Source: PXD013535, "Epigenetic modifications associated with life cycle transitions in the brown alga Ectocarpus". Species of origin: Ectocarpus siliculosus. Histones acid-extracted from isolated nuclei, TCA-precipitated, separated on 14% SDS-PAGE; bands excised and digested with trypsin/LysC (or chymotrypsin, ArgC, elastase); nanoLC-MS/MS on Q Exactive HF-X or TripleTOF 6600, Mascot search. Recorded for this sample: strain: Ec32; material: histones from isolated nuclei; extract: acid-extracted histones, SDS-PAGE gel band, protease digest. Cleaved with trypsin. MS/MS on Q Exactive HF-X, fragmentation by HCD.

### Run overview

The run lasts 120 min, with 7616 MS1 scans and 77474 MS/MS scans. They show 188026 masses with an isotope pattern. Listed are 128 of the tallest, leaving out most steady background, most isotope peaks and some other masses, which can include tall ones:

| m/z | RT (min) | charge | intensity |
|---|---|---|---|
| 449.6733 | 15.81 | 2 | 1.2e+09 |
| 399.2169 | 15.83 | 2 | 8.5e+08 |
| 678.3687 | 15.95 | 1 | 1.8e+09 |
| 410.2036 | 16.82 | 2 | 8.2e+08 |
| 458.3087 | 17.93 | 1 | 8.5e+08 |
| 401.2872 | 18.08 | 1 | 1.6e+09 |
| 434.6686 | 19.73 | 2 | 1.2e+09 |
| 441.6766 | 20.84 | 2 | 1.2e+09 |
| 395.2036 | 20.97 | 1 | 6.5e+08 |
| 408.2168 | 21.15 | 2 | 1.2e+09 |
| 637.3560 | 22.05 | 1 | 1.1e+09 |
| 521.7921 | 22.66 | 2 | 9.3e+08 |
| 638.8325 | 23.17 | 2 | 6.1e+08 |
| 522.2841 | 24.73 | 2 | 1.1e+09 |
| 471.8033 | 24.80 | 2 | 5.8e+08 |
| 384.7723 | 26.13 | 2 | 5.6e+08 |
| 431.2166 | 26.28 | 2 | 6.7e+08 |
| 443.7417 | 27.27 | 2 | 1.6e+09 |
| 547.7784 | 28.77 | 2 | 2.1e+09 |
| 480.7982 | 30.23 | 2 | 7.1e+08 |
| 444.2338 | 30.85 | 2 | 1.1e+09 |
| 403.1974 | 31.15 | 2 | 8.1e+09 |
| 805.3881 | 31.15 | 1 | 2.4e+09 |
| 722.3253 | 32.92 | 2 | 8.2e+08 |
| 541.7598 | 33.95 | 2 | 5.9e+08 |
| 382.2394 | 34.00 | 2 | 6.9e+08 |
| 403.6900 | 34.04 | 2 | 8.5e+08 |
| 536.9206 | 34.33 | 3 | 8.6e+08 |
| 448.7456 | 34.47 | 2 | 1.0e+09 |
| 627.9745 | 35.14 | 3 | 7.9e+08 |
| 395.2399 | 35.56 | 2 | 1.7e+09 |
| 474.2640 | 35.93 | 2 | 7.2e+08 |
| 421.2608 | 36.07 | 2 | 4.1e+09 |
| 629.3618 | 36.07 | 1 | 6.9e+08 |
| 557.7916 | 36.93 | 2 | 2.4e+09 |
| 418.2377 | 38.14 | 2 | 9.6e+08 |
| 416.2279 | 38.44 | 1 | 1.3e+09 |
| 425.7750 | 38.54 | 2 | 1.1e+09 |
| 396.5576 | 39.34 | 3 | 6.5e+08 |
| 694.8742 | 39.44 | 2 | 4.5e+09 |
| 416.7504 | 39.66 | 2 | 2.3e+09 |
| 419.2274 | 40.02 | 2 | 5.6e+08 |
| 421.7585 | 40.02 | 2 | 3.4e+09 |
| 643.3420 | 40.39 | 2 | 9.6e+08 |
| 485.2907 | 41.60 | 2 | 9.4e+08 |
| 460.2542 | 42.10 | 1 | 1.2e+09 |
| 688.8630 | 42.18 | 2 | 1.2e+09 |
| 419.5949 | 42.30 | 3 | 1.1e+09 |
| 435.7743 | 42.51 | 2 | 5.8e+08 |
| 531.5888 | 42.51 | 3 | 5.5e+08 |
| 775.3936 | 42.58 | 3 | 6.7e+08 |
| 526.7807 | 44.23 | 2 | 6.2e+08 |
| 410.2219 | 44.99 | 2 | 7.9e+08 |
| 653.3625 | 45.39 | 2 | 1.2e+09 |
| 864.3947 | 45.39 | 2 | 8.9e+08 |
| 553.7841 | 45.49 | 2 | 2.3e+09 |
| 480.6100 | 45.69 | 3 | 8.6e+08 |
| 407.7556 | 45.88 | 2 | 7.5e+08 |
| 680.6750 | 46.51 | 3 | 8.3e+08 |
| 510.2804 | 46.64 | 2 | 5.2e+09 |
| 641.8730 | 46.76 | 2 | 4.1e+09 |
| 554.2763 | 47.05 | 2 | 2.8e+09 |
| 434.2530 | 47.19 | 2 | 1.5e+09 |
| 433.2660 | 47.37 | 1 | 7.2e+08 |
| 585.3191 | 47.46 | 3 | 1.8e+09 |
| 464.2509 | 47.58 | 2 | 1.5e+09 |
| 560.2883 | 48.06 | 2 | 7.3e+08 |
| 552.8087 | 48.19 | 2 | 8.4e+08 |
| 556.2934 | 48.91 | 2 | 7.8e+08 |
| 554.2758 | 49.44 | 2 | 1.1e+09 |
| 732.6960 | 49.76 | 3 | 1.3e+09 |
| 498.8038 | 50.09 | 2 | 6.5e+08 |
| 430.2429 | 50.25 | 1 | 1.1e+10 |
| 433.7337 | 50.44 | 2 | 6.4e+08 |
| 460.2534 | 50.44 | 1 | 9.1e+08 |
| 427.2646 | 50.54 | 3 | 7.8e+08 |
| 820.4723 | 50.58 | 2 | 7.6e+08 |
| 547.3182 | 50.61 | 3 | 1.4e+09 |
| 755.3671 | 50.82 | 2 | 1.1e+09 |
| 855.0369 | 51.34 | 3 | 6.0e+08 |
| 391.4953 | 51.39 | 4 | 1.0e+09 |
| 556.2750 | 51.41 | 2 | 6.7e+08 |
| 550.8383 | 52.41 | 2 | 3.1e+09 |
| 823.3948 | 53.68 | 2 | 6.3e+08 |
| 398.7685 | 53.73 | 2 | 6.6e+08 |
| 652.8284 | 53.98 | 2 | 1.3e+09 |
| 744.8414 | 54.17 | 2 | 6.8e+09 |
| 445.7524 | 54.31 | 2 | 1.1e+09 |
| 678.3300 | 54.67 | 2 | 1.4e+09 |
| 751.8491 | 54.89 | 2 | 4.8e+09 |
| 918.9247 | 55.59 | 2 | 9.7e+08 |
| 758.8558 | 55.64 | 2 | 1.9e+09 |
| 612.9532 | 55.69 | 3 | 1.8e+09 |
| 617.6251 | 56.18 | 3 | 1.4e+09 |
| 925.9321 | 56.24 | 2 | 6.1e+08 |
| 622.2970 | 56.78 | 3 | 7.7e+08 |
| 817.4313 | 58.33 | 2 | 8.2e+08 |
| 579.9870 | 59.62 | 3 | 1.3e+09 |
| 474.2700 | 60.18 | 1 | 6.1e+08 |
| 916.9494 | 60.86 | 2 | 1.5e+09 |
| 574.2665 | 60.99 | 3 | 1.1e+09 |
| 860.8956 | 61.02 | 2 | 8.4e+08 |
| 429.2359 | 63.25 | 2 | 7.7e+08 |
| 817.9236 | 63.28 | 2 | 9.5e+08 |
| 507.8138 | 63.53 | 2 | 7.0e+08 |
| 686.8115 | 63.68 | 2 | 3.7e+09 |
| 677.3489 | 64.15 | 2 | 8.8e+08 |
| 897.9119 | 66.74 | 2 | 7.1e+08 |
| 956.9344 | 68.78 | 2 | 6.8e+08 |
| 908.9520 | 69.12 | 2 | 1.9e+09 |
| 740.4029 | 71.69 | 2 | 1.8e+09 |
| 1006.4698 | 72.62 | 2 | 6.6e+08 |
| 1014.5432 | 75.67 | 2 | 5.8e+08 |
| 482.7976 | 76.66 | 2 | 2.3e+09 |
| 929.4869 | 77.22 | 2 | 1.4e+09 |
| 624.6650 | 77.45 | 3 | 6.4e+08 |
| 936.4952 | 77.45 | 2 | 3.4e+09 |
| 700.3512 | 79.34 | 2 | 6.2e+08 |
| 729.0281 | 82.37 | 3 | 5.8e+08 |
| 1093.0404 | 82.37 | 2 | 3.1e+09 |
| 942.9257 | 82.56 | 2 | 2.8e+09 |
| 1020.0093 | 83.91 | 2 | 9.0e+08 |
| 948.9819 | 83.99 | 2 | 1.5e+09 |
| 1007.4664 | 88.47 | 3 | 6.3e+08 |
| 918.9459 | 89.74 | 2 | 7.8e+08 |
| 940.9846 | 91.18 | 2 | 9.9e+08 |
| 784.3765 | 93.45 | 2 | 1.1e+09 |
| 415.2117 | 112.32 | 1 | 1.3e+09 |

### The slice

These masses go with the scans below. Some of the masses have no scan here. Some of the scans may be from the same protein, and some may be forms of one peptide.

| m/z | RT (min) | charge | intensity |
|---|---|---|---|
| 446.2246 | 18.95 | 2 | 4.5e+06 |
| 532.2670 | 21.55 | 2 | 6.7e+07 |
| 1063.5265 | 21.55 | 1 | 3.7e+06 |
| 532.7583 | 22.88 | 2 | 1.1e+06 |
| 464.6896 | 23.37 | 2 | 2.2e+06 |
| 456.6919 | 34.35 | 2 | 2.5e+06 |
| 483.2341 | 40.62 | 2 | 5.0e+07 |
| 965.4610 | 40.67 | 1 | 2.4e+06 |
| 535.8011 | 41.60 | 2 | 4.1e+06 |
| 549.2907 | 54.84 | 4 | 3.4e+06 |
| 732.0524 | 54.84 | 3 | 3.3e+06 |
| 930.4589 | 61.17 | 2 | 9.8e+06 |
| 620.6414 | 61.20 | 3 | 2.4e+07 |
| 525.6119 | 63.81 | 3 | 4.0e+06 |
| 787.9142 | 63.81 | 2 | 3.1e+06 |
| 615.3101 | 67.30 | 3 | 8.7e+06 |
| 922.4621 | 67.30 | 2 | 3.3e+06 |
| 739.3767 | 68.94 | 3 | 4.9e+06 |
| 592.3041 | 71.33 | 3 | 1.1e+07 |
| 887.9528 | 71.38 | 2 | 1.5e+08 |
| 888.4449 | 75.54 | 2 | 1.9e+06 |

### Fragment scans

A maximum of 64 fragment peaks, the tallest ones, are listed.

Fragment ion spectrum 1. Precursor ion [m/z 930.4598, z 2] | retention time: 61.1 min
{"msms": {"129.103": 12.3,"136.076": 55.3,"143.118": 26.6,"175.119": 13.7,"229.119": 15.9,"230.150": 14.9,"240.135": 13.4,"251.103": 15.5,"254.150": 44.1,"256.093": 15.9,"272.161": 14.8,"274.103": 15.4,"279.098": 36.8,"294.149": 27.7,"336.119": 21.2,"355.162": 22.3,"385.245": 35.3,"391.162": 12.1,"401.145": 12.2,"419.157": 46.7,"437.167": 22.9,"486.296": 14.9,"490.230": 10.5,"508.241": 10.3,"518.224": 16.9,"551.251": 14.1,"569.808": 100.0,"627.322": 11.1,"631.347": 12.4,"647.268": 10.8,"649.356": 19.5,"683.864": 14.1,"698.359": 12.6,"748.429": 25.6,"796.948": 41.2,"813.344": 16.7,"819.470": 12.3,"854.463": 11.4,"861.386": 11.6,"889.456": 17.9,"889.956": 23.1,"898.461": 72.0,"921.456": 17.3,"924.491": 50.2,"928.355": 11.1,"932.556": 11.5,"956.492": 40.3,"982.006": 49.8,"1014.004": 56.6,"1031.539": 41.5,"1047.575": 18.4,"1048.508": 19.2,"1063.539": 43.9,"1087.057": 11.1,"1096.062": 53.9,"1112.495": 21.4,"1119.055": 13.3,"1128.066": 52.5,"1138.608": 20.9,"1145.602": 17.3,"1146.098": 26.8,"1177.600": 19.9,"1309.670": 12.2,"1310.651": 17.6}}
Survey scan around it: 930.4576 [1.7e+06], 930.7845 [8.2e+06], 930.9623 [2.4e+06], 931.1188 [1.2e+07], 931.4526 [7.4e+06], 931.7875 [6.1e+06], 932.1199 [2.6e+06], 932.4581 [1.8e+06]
Fragment annotation:
ion	m/z
y2	294.149
y4	551.251
y6	813.344
y9	1112.495
b2	272.161
b3	385.245
b4	486.296
b5	649.356
b6	748.429
b7	819.470
b9	1047.575
b11	1309.670
y1-18	129.103
y2-64	230.150
b2-18	254.150
b5-18	631.347
prec-64(2+)	898.461
prec-18(2+)	921.456
int(FDQ)	391.162
imm Y	136.076
Best match: EK(me)LTYVALDFDQEM(ox)K
Estimated probability: 0.60
Competing matches: E(me)KLTYVALDFDQEM(ox)K, probability 0.30
Too few site-determining ions to place the modification firmly.
From: Actin (ACT1, D7FQK6)

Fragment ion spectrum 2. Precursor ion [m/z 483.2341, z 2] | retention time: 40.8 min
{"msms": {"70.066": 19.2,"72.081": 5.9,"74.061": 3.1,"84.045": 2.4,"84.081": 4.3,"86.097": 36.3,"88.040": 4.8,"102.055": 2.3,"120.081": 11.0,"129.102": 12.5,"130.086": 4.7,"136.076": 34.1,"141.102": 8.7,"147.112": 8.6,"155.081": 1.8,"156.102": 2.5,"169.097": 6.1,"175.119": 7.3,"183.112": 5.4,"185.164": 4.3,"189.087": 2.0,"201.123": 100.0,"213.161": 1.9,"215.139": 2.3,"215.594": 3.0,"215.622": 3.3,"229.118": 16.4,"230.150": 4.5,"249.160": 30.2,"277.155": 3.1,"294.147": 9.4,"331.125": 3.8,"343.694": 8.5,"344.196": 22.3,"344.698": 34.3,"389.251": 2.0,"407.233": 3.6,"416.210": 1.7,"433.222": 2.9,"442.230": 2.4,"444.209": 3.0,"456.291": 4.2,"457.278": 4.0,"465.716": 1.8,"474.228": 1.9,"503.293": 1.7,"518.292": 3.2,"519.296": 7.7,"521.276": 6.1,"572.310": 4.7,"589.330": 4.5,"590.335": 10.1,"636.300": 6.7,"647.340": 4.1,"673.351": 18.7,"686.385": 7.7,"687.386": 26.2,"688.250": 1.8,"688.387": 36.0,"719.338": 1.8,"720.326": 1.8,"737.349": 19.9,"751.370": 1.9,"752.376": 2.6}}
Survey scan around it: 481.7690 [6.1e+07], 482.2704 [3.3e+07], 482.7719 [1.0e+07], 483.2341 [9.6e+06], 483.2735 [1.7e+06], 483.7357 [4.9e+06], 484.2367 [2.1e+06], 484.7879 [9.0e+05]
Fragment annotation:
ion	m/z
y1	147.112
y2	294.147
y3	407.233
y4	521.276
y5	636.300
y6	737.349
b2	229.118
y1-18	129.102
y1-17	130.086
y2-64	230.150
y4-64	457.278
y6-64	673.351
y6-18	719.338
y6-17	720.326
a1	88.040
a2	201.123
prec-18(2+)	474.228
int(TDN)	331.125
int(LTDN)	444.209
imm T	74.061
imm K-17	84.081
imm L/I	86.097
Best match: DLTDNLM(ox)K
Estimated probability: 0.99
From: Actin (ACT1, D7FQK6)
Further peaks fit a co-eluting peptide: YIPAETLR/2 at m/z 481.77, with y1 175.119, b2 277.155, y3 389.251, y4 518.292, y5 589.330, y6 686.385

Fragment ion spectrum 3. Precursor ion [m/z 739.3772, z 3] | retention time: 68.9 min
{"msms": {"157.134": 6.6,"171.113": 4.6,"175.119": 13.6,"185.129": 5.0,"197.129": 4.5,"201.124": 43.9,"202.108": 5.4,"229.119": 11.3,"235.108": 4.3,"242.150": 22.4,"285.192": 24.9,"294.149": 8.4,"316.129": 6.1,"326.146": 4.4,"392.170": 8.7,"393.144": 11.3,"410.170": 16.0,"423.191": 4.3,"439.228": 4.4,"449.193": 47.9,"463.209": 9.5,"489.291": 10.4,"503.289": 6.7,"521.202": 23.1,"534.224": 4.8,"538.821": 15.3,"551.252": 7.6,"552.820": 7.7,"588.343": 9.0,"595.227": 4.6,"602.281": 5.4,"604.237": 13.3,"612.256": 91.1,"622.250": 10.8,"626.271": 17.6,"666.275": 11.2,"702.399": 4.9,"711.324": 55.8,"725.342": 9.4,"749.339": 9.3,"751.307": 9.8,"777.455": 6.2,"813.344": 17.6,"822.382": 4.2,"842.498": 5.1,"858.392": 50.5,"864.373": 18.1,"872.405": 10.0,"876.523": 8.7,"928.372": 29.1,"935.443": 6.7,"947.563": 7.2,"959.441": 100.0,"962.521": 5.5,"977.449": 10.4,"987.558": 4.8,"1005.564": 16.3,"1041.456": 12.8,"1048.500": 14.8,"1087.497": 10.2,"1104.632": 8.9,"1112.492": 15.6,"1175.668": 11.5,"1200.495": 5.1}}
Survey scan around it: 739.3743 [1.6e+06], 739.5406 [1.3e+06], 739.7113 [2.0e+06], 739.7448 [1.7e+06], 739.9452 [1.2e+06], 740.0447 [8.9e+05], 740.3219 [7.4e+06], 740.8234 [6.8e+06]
Fragment annotation:
ion	m/z
y2	294.149
y3	423.191
y4	551.252
y5	666.275
y6	813.344
y7	928.372
y8	1041.456
y9	1112.492
b2	229.119
b7	842.498
b8	1005.564
b8(2+)	503.289
b9	1104.632
b9(2+)	552.820
b10	1175.668
b10(2+)	588.343
b12(2+)	702.399
y4-17	534.224
y5-64	602.281
y7-64	864.373
y9-64	1048.500
b8-18	987.558
a2	201.124
Best match: DIK(me)EKLTYVALDFDQEM(ox)K
Estimated probability: 0.35
Competing matches: DIKEK(me)LTYVALDFDQEM(ox)K, probability 0.35; DIKE(me)KLTYVALDFDQEM(ox)K, probability 0.15
Too few site-determining ions to place the modification firmly.
From: Actin (ACT1, D7FQK6)

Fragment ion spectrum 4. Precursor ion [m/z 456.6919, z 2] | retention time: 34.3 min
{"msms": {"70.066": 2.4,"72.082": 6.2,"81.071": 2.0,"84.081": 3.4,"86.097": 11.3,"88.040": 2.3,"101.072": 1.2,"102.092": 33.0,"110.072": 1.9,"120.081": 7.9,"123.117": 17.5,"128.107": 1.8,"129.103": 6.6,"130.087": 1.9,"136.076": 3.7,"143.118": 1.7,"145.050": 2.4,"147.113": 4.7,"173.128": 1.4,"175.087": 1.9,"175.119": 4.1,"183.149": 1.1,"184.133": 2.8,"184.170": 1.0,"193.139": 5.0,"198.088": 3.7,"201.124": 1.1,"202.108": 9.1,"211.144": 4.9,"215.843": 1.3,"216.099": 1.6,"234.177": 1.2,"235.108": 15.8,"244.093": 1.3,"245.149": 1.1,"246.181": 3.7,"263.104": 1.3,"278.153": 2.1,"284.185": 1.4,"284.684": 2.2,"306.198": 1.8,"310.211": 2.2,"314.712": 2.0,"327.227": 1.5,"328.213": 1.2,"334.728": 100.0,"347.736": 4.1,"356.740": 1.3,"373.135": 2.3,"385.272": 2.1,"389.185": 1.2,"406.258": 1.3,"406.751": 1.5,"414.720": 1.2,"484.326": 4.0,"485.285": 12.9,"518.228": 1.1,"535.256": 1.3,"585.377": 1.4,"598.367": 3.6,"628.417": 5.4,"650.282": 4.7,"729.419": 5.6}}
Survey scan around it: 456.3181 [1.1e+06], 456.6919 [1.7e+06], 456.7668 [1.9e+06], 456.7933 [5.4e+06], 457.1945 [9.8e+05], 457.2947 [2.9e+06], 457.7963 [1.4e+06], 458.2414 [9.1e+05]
Fragment annotation:
ion	m/z
y1	147.113
y2	278.153
y4	535.256
y5	650.282
b2	263.104
y1-18	129.103
y1-17	130.087
y3-18	389.185
y4-17	518.228
a1	88.040
a2	235.108
imm K-17	84.081
imm Q	101.072
imm F	120.081
Best match: DFDQEMK
Estimated probability: 0.60
From: Actin (ACT1, D7FQK6), if the peptide is right

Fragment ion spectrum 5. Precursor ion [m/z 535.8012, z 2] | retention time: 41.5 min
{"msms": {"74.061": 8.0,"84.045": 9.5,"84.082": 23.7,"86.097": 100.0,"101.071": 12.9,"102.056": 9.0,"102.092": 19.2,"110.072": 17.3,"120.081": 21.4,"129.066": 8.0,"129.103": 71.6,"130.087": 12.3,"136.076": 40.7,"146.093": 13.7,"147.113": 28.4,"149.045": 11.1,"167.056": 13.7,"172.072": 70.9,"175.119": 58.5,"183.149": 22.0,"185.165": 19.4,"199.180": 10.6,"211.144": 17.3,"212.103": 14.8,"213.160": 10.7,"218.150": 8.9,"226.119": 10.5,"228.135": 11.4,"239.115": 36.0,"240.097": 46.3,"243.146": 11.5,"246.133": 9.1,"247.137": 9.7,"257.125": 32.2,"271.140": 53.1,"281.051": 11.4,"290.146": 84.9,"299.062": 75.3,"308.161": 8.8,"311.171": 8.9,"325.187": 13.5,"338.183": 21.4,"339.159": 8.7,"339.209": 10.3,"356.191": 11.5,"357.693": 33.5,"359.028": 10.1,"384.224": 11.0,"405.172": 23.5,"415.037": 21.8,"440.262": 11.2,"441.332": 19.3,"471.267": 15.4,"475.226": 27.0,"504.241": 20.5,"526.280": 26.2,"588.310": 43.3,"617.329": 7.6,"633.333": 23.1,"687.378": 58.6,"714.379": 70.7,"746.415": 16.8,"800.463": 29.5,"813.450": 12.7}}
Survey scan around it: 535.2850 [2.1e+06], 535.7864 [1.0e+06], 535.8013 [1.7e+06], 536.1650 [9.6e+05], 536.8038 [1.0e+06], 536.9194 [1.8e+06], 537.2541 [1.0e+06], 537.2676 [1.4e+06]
Fragment annotation:
ion	m/z
y1	175.119
y4	475.226
y5	588.310
y6	687.378
y7	800.463
b2	172.072
b3	271.140
b4	384.224
a3	243.146
imm E-18	84.045
imm L/I	86.097
imm E	102.056
Best match: GNVIVIGNER
Estimated probability: 0.99
From: Actin (ACT1, D7FQK6)

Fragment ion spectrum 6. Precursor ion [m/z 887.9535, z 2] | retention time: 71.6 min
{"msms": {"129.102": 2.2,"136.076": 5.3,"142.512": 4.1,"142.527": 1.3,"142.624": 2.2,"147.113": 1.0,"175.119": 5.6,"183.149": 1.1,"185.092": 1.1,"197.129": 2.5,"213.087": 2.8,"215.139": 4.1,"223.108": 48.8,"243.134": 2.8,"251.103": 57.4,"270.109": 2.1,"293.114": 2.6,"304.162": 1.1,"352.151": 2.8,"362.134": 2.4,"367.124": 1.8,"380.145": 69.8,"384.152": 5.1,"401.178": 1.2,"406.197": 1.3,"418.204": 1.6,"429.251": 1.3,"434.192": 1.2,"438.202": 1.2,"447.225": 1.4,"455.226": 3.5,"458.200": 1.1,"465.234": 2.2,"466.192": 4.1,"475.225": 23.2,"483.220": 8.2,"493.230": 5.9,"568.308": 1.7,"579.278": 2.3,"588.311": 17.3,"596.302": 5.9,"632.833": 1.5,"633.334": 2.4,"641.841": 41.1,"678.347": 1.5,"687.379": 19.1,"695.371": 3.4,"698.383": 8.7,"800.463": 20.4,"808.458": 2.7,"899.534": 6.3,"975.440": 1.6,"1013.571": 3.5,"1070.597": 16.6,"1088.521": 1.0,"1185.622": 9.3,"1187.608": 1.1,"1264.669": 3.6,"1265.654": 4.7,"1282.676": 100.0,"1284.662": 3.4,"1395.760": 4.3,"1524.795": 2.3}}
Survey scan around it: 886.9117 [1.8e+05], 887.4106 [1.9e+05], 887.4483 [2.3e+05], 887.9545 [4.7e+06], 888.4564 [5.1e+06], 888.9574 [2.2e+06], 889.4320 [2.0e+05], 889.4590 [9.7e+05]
Relative to scan 5, this peptide measures about 704.30 Da heavier. Shared peaks include that scan's y1, y4, y5, y6 and y7. Shifted by that mass: scan 5's b3 to 975.440 (b9 here), b4 to 1088.521 (b10 here).
Fragment annotation:
ion	m/z
y1	175.119
y2	304.162
y3	418.204
y4	475.225
y5	588.311
y6	687.379
y7	800.463
y8	899.534
y9	1013.571
y10	1070.597
y11	1185.622
y12	1282.676
y12(2+)	641.841
y13	1395.760
y13(2+)	698.383
y14	1524.795
b2	251.103
b3	380.145
b4	493.230
b9	975.440
b10	1088.521
y3-17	401.178
y4-17	458.200
y12-18	1264.669
y12-17	1265.654
y12-18(2+)	632.833
y12-17(2+)	633.334
b3-18	362.134
a2	223.108
a3	352.151
a4	465.234
int(PD-28)	185.092
int(PD)	213.087
int(EL-28)	215.139
int(EL)	243.134
int(PDG)	270.109
int(YE)	293.114
int(PDGN)	384.152
int(YEL)	406.197
int(PDGNV)	483.220
int(PDGNVI)	596.302
imm Y	136.076
Best match: SYELPDGNVIVIGNER
Estimated probability: 0.99
From: Actin (ACT1, D7FQK6)

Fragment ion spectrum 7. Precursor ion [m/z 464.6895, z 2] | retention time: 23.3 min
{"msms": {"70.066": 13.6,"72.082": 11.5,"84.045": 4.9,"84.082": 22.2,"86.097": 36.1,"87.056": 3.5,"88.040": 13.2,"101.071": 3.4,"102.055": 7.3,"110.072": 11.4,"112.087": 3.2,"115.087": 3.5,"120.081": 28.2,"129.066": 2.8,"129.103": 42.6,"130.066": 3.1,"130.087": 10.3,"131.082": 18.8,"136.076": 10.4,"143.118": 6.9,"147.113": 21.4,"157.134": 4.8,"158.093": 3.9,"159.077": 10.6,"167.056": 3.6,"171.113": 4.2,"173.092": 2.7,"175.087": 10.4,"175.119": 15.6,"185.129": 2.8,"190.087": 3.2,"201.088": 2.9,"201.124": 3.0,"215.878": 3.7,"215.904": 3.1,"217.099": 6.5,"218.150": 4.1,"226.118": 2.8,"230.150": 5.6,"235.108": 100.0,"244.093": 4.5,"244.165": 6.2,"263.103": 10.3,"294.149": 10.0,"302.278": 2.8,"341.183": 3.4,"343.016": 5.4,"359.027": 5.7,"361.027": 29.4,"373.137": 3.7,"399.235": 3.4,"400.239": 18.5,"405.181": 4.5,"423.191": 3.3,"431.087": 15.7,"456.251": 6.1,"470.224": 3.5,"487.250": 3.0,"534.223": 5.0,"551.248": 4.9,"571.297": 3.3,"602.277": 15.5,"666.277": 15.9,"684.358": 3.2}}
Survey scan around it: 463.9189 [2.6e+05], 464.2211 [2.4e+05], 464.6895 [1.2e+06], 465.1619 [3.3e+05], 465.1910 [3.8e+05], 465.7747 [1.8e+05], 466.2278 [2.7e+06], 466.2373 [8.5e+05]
Fragment annotation:
ion	m/z
y1	147.113
y2	294.149
y3	423.191
y4	551.248
y5	666.277
b2	263.103
y1-18	129.103
y1-17	130.087
y2-64	230.150
y3-18	405.181
y4-64	487.250
y4-17	534.223
y5-64	602.277
a1	88.040
a2	235.108
int(DQE)	373.137
imm E-18	84.045
imm K-17	84.082
imm Q	101.071
imm E	102.055
imm F	120.081
Best match: DFDQEM(ox)K
Estimated probability: 0.99
From: Actin (ACT1, D7FQK6)

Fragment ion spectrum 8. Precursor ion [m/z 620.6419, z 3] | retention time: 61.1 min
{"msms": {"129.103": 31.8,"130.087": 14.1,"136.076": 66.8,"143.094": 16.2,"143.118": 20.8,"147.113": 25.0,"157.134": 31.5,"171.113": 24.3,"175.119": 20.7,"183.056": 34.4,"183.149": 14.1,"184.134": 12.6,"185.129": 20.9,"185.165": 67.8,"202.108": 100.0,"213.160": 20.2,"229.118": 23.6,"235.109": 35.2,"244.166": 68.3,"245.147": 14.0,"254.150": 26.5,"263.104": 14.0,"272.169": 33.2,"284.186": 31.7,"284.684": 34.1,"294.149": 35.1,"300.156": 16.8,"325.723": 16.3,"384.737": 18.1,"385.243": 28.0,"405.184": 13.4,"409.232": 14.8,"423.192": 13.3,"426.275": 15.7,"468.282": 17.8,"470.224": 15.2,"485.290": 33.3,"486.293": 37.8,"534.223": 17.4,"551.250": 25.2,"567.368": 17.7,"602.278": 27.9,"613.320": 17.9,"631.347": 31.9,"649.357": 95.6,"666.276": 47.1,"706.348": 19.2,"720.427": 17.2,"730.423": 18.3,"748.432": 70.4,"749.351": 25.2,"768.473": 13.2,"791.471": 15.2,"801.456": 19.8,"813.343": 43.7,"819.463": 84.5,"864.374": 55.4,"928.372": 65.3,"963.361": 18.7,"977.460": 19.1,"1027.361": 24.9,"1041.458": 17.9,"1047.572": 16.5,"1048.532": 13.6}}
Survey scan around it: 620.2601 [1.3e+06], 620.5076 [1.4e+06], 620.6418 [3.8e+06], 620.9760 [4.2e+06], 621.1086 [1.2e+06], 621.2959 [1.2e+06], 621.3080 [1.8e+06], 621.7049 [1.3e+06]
Against scan 7, this peptide measures about 931.54 Da heavier. Recurring here: that scan's y1, y2, y3, y4 and y5.
Fragment annotation:
ion	m/z
y1	147.113
y2	294.149
y3	423.192
y4	551.250
y5	666.276
y6	813.343
y7	928.372
y8	1041.458
b3	385.243
b4	486.293
b5	649.357
b6	748.432
b7	819.463
b9	1047.572
y1-18	129.103
y1-17	130.087
y3-18	405.184
y4-17	534.223
y5-64	602.278
y6-64	749.351
y7-64	864.374
y8-64	977.460
b2-18	254.150
b4-18	468.282
b5-18	631.347
b7-18	801.456
a2	244.166
a6	720.427
a7	791.471
int(VA-28)	143.118
int(AL-28)	157.134
int(VA)	171.113
int(AL)	185.129
int(LD)	229.118
int(DF-28)	235.109
int(DF)	263.104
int(ALD)	300.156
imm Y	136.076
Best match: EK(me)LTYVALDFDQEM(ox)K
Estimated probability: 0.60
Competing matches: E(me)KLTYVALDFDQEM(ox)K, probability 0.30
Too few site-determining ions to place the modification firmly.
From: Actin (ACT1, D7FQK6)

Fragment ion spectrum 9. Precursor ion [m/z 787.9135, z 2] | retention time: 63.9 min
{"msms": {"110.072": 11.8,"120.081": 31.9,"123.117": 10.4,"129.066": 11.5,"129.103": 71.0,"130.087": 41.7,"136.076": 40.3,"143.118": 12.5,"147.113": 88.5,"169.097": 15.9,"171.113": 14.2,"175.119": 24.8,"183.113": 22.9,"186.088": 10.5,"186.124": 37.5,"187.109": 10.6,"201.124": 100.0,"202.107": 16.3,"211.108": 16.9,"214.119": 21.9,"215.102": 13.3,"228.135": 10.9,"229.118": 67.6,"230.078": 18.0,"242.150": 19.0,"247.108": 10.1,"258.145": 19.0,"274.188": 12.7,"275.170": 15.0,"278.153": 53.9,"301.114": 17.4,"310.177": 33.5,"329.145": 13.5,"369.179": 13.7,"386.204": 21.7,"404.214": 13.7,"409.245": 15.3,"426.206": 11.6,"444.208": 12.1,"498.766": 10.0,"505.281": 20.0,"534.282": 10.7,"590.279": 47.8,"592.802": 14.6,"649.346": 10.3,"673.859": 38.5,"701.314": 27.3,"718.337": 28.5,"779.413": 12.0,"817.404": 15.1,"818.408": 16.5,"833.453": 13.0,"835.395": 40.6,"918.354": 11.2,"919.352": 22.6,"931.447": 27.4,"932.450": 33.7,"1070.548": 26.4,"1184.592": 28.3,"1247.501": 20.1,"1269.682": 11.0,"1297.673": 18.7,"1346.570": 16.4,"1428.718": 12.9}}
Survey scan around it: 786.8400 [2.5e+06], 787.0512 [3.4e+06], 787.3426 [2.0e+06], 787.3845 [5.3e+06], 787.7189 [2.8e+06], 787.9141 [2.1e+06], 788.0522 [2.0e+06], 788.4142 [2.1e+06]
Fragment annotation:
ion	m/z
y1	147.113
y2	278.153
y4	505.281
y12(2+)	673.859
b2	229.118
b10	1070.548
b11	1184.592
b11(2+)	592.802
b12	1297.673
b12(2+)	649.346
b13	1428.718
y1-18	129.103
y1-17	130.087
b2-18	211.108
a2	201.124
a12	1269.682
int(NL)	228.135
int(DN)	230.078
Best match: LDLAGRDLTDNLMK
Estimated probability: 0.90
From: Actin (ACT1, D7FQK6)
Further peaks fit a co-eluting peptide: AGISDLTGLQGDGGSVNVQGEEQK/3 at m/z 787.05, with b2 129.066, b3 242.150, y2 275.170, y3 404.214, b5 444.208, y5 590.279, y6 718.337, y7 817.404, y8 931.447

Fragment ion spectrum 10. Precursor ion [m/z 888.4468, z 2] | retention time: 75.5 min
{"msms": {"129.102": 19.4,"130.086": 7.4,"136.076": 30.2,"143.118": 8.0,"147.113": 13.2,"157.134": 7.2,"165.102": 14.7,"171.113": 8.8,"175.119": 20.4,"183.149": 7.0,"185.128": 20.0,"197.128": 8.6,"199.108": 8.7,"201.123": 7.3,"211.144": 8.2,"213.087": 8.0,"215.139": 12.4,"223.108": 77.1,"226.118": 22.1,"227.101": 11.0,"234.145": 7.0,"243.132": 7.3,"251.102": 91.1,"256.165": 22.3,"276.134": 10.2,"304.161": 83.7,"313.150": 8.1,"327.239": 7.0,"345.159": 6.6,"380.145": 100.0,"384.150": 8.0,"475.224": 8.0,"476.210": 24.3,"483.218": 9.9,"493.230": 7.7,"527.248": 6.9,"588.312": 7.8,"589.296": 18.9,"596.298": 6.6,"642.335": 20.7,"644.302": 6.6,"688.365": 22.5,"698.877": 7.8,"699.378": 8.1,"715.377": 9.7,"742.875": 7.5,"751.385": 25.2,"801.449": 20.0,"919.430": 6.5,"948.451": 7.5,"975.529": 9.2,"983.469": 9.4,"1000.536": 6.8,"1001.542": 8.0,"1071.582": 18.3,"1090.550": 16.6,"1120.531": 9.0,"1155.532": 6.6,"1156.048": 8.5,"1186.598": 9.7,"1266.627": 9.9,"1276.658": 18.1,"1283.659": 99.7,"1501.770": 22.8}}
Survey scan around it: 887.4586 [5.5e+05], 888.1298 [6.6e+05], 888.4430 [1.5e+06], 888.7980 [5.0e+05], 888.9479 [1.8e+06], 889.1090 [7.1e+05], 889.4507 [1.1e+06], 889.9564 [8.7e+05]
Against scan 6, this peptide measures about 0.99 Da heavier. Shared peaks include that scan's b2, b3, b4, y1 and y2. Moved by the same mass: scan 6's y4 to 476.210, y5 to 589.296, y6 to 688.365, y7 to 801.449, y10 to 1071.582.
Fragment annotation:
ion	m/z
y1	175.119
y2	304.161
y4	476.210
y5	589.296
y6	688.365
y7	801.449
y10	1071.582
y11	1186.598
y12	1283.659
y12(2+)	642.335
y13(2+)	698.877
b2	251.102
b3	380.145
b4	493.230
y12-17	1266.627
b4-18	475.224
a2	223.108
int(IG-28)	143.118
int(IG)	171.113
int(LP-28)	183.149
int(LP)	211.144
int(PD)	213.087
int(EL-28)	215.139
int(EL)	243.132
int(PDGN)	384.150
int(PDGNV)	483.218
imm Y	136.076
y13(2+) isotope	699.378
Best match: SYELPDGNVIVIGN(deam)ER
Estimated probability: 0.99
From: Actin (ACT1, D7FQK6)

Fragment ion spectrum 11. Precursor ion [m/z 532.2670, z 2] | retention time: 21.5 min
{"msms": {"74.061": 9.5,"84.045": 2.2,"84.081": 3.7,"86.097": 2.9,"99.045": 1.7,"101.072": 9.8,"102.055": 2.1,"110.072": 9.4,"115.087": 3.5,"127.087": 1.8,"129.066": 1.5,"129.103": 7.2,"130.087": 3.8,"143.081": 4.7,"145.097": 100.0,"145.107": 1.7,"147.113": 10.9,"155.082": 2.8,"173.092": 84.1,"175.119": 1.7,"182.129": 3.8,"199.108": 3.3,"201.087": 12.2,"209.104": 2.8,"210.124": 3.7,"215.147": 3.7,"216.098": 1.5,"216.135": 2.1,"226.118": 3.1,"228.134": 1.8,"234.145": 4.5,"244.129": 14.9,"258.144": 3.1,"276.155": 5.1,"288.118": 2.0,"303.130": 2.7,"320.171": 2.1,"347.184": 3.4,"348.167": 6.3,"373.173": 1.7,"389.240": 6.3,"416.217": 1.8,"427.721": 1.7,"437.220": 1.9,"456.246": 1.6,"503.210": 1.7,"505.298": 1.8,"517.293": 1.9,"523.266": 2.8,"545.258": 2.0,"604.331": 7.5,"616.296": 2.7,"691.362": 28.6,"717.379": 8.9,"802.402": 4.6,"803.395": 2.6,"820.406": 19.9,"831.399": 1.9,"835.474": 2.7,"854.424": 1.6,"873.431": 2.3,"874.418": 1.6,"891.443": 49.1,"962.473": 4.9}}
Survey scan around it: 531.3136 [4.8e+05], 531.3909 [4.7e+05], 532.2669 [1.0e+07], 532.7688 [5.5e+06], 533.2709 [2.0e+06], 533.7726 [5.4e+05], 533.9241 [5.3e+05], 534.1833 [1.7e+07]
Fragment annotation:
ion	m/z
y1	147.113
y2	276.155
y3	389.240
y4	517.293
y5	604.331
y6	691.362
y7	820.406
y8	891.443
y9	962.473
b2	173.092
b3	244.129
b4	373.173
y1-18	129.103
y1-17	130.087
y2-18	258.144
y7-18	802.402
y8-18	873.431
y8-17	874.418
y8-18(2+)	437.220
b2-18	155.082
b3-18	226.118
a1	74.061
a2	145.097
a3	216.135
prec-18(2+)	523.266
int(AA-28)	115.087
int(AA)	143.081
int(AE)	201.087
int(SQ)	216.098
int(AES)	288.118
int(SSQ)	303.130
int(SSQL)	416.217
imm E-18	84.045
imm K-17	84.081
imm L/I	86.097
imm Q	101.072
imm E	102.055
Best match: TAAESSQLEK
Estimated probability: 0.99
From: Actin (ACT1, D7FQK6)

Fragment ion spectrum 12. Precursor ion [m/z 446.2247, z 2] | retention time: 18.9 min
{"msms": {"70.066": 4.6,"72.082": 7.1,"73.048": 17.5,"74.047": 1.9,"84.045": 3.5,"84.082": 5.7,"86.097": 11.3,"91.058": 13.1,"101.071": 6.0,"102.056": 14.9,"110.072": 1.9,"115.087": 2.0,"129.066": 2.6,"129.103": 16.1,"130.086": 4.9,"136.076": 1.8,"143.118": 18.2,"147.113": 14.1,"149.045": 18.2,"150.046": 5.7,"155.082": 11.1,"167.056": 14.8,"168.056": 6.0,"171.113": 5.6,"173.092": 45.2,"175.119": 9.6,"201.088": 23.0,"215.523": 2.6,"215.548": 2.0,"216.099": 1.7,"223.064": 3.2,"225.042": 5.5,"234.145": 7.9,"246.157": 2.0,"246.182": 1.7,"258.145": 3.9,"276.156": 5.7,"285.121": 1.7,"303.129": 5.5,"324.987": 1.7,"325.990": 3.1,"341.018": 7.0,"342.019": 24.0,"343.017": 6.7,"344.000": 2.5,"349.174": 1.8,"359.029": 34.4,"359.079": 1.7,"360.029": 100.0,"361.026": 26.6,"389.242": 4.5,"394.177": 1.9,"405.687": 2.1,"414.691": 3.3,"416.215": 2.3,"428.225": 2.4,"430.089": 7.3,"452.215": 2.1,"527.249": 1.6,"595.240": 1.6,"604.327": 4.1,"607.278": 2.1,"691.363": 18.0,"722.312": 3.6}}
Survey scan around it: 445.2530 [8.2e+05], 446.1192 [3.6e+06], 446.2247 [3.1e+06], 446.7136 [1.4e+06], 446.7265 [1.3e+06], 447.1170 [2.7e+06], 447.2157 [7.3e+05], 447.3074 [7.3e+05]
Against scan 11, the neutral mass is about 172.08 Da lighter. The peaks in common include scan 11's y1, y2, y3, y5 and y6. Shifted by that mass: that scan's b4 to 201.088 (b2 here).
Fragment annotation:
ion	m/z
y1	147.113
y2	276.156
y3	389.242
y5	604.327
y6	691.363
b2	201.088
y1-18	129.103
y1-17	130.086
y2-18	258.145
a2	173.092
int(SSQ-18)	285.121
int(SSQ)	303.129
int(SSQL)	416.215
imm E-18	84.045
imm K-17	84.082
imm L/I	86.097
imm Q	101.071
imm E	102.056
Best match: AESSQLEK
Estimated probability: 0.98
From: Actin (ACT1, D7FQK6)

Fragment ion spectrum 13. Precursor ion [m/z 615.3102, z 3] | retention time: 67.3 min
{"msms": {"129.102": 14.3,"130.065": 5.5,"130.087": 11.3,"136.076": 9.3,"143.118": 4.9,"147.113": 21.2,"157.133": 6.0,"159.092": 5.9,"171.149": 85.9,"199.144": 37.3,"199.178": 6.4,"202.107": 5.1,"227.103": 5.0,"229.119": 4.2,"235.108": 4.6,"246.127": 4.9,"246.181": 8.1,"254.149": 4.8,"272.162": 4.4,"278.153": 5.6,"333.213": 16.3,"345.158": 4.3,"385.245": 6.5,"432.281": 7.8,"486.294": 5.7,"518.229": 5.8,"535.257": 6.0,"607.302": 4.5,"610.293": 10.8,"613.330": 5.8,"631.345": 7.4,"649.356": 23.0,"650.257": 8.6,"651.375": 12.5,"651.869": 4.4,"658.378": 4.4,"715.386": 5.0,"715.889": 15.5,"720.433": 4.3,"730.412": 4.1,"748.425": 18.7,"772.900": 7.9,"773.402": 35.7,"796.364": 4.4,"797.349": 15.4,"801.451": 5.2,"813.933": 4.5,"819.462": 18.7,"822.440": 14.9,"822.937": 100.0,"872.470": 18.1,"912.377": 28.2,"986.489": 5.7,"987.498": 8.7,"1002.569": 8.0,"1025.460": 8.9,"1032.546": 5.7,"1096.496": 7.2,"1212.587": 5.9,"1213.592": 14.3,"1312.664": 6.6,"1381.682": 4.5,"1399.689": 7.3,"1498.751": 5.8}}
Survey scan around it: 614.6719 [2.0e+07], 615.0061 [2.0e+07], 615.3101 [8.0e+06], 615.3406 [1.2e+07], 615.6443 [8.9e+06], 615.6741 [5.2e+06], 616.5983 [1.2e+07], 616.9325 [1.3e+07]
Fragment annotation:
ion	m/z
y1	147.113
y2	278.153
y4	535.257
y6	797.349
y7	912.377
y8	1025.460
y9	1096.496
b2	272.162
b3	385.245
b4	486.294
b5	649.356
b6	748.425
b7	819.462
y1-18	129.102
y1-17	130.087
y4-17	518.229
b2-18	254.149
b5-18	631.345
b6-18	730.412
b7-18	801.451
a6	720.433
imm Y	136.076
Best match: EK(me)LTYVALDFDQEMK
Estimated probability: 0.60
Competing matches: E(me)KLTYVALDFDQEMK, probability 0.30
Too few site-determining ions to place the modification firmly.
From: Actin (ACT1, D7FQK6)

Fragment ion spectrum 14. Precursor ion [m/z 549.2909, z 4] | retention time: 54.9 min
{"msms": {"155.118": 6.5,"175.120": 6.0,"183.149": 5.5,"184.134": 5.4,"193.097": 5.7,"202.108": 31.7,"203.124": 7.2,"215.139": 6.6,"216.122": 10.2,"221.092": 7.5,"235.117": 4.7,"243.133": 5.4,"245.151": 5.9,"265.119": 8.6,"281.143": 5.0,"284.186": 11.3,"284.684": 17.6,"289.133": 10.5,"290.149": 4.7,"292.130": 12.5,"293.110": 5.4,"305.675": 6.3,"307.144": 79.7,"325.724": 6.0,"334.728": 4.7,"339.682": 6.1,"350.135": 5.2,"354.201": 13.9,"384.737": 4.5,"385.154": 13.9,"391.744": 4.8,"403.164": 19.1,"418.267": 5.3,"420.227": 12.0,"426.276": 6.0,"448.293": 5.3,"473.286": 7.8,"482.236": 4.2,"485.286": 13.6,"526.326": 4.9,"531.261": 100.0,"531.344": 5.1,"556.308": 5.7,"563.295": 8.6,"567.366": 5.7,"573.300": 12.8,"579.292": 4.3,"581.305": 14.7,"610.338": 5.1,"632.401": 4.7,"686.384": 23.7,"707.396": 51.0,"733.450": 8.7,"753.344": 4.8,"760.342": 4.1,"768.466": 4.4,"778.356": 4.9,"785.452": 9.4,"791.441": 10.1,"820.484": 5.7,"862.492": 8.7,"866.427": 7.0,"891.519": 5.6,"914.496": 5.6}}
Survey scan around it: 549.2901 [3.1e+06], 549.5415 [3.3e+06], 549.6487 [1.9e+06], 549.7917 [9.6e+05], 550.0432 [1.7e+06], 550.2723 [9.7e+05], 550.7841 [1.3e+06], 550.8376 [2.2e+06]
Fragment annotation:
ion	m/z
y1	175.120
y4	473.286
y5	610.338
y5(2+)	305.675
y6	707.396
y6(2+)	354.201
y7	820.484
y8	891.519
y10(2+)	556.308
b5	482.236
b6	581.305
b7(2+)	339.682
b8	791.441
b6-18	563.295
int(GYA)	292.130
int(YEG)	350.135
Best match: GVSHTVPIYEGYALPHAINR
Estimated probability: 0.99
From: Actin (ACT1, D7FQK6)

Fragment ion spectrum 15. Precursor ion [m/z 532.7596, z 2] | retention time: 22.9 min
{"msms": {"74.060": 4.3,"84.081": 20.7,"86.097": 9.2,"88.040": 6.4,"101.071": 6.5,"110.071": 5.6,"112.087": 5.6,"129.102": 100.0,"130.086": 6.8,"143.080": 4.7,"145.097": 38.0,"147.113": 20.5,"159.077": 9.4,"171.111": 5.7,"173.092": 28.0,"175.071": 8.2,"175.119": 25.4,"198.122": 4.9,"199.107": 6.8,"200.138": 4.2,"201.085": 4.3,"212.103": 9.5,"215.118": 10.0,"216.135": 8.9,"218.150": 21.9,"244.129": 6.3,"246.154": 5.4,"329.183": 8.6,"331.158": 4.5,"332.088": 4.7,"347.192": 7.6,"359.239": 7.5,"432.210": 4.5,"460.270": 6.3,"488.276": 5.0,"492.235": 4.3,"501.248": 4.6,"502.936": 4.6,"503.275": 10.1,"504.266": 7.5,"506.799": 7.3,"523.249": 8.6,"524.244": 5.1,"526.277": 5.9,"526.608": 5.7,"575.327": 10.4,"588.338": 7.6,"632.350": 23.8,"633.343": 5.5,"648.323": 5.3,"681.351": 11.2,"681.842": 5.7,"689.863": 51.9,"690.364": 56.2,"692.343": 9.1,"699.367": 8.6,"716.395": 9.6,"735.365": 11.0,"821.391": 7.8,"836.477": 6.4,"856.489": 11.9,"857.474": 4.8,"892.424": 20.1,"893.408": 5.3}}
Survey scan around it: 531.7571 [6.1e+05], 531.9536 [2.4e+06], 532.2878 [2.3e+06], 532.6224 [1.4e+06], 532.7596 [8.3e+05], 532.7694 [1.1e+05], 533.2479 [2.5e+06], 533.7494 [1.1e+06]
Against scan 11, the neutral mass is about 0.99 Da heavier. Recurring here: that scan's b2, b3 and y1. Moved by the same mass: scan 11's y6 to 692.343, y7 to 821.391, y8 to 892.424.
Fragment annotation:
ion	m/z
y1	147.113
y6	692.343
y7	821.391
y8	892.424
b2	173.092
b3	244.129
y1-18	129.102
y1-17	130.086
a1	74.060
a2	145.097
a3	216.135
prec-17(2+)	524.244
imm K-17	84.081
imm L/I	86.097
Best match: TAAESSQ(deam)LEK
Estimated probability: 0.60
From: Actin (ACT1, D7FQK6), if the peptide is right

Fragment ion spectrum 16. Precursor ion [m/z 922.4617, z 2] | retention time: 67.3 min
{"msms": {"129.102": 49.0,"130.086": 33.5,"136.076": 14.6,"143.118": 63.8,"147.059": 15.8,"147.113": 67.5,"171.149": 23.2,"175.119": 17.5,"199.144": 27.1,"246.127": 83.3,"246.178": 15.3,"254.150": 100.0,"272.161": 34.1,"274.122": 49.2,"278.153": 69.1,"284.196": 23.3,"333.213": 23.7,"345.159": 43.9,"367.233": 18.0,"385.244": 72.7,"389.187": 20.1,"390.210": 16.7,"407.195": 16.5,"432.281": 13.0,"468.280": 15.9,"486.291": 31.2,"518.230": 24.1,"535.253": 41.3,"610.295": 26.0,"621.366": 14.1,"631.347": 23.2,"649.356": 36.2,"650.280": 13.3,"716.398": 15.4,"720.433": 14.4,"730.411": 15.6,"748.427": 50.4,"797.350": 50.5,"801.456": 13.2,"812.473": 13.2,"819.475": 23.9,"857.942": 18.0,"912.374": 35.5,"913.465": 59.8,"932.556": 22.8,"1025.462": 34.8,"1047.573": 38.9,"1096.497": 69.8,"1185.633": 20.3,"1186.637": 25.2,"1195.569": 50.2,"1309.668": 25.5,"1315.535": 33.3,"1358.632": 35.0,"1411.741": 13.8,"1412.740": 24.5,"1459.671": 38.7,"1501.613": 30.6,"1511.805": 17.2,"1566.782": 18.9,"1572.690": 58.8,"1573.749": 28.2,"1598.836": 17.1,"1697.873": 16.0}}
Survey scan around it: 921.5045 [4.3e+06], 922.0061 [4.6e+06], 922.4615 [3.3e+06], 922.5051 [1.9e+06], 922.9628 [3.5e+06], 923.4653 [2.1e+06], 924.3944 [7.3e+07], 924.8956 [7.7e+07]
Fragment annotation:
ion	m/z
y1	147.113
y2	278.153
y3	407.195
y4	535.253
y5	650.280
y6	797.350
y7	912.374
y8	1025.462
y9	1096.497
y10	1195.569
y11	1358.632
y12	1459.671
y14(2+)	857.942
b2	272.161
b3	385.244
b4	486.291
b5	649.356
b6	748.427
b8	932.556
b9	1047.573
b11	1309.668
b13	1566.782
y1-18	129.102
y1-17	130.086
y3-18	389.187
y4-17	518.230
b2-18	254.150
b3-18	367.233
b4-18	468.280
b5-18	631.347
b6-18	730.411
b7-18	801.456
a6	720.433
prec-18(2+)	913.465
int(VAL)	284.196
imm Y	136.076
Best match: EK(me)LTYVALDFDQEMK
Estimated probability: 0.85
Competing matches: E(me)KLTYVALDFDQEMK, probability 0.05
Too few site-determining ions to place the modification firmly.
From: Actin (ACT1, D7FQK6)

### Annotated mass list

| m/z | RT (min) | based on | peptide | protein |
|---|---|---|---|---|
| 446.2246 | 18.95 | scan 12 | AESSQLEK | ACT1 |
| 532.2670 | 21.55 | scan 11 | TAAESSQLEK | ACT1 |
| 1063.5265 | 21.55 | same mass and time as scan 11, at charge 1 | TAAESSQLEK | ACT1 |
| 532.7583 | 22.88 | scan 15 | TAAESSQ(deam)LEK (uncertain) | ACT1, if the peptide is right |
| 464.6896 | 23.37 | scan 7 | DFDQEM(ox)K | ACT1 |
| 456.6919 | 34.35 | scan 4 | DFDQEMK (uncertain) | ACT1, if the peptide is right |
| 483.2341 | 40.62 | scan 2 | DLTDNLM(ox)K | ACT1 |
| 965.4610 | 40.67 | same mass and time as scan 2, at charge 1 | DLTDNLM(ox)K | ACT1 |
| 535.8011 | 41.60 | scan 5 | GNVIVIGNER | ACT1 |
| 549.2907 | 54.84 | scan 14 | GVSHTVPIYEGYALPHAINR | ACT1 |
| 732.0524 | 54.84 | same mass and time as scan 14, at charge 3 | GVSHTVPIYEGYALPHAINR | ACT1 |
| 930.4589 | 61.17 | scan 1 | EK(me)LTYVALDFDQEM(ox)K (site uncertain) | ACT1 |
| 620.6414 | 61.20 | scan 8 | EK(me)LTYVALDFDQEM(ox)K (site uncertain) | ACT1 |
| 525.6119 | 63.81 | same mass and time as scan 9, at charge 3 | LDLAGRDLTDNLMK | ACT1 |
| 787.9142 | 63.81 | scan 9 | LDLAGRDLTDNLMK | ACT1 |
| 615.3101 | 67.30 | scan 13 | EK(me)LTYVALDFDQEMK (site uncertain) | ACT1 |
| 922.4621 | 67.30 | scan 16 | EK(me)LTYVALDFDQEMK (site uncertain) | ACT1 |
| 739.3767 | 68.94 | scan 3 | DIK(me)EKLTYVALDFDQEM(ox)K (site uncertain) | ACT1 |
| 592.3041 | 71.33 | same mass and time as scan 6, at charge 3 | SYELPDGNVIVIGNER | ACT1 |
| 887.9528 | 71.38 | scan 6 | SYELPDGNVIVIGNER | ACT1 |
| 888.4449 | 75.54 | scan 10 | SYELPDGNVIVIGN(deam)ER | ACT1 |

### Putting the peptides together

- Scans 1, 2, 3, 5, 6, 7, 8, 9, 10, 11, 12, 13, 14 and 16: 10 peptides of Actin (ACT1, D7FQK6). These scans cover residues 159-192 and 212-255 of its 376 residues. Scans 4 and 15 may belong here too.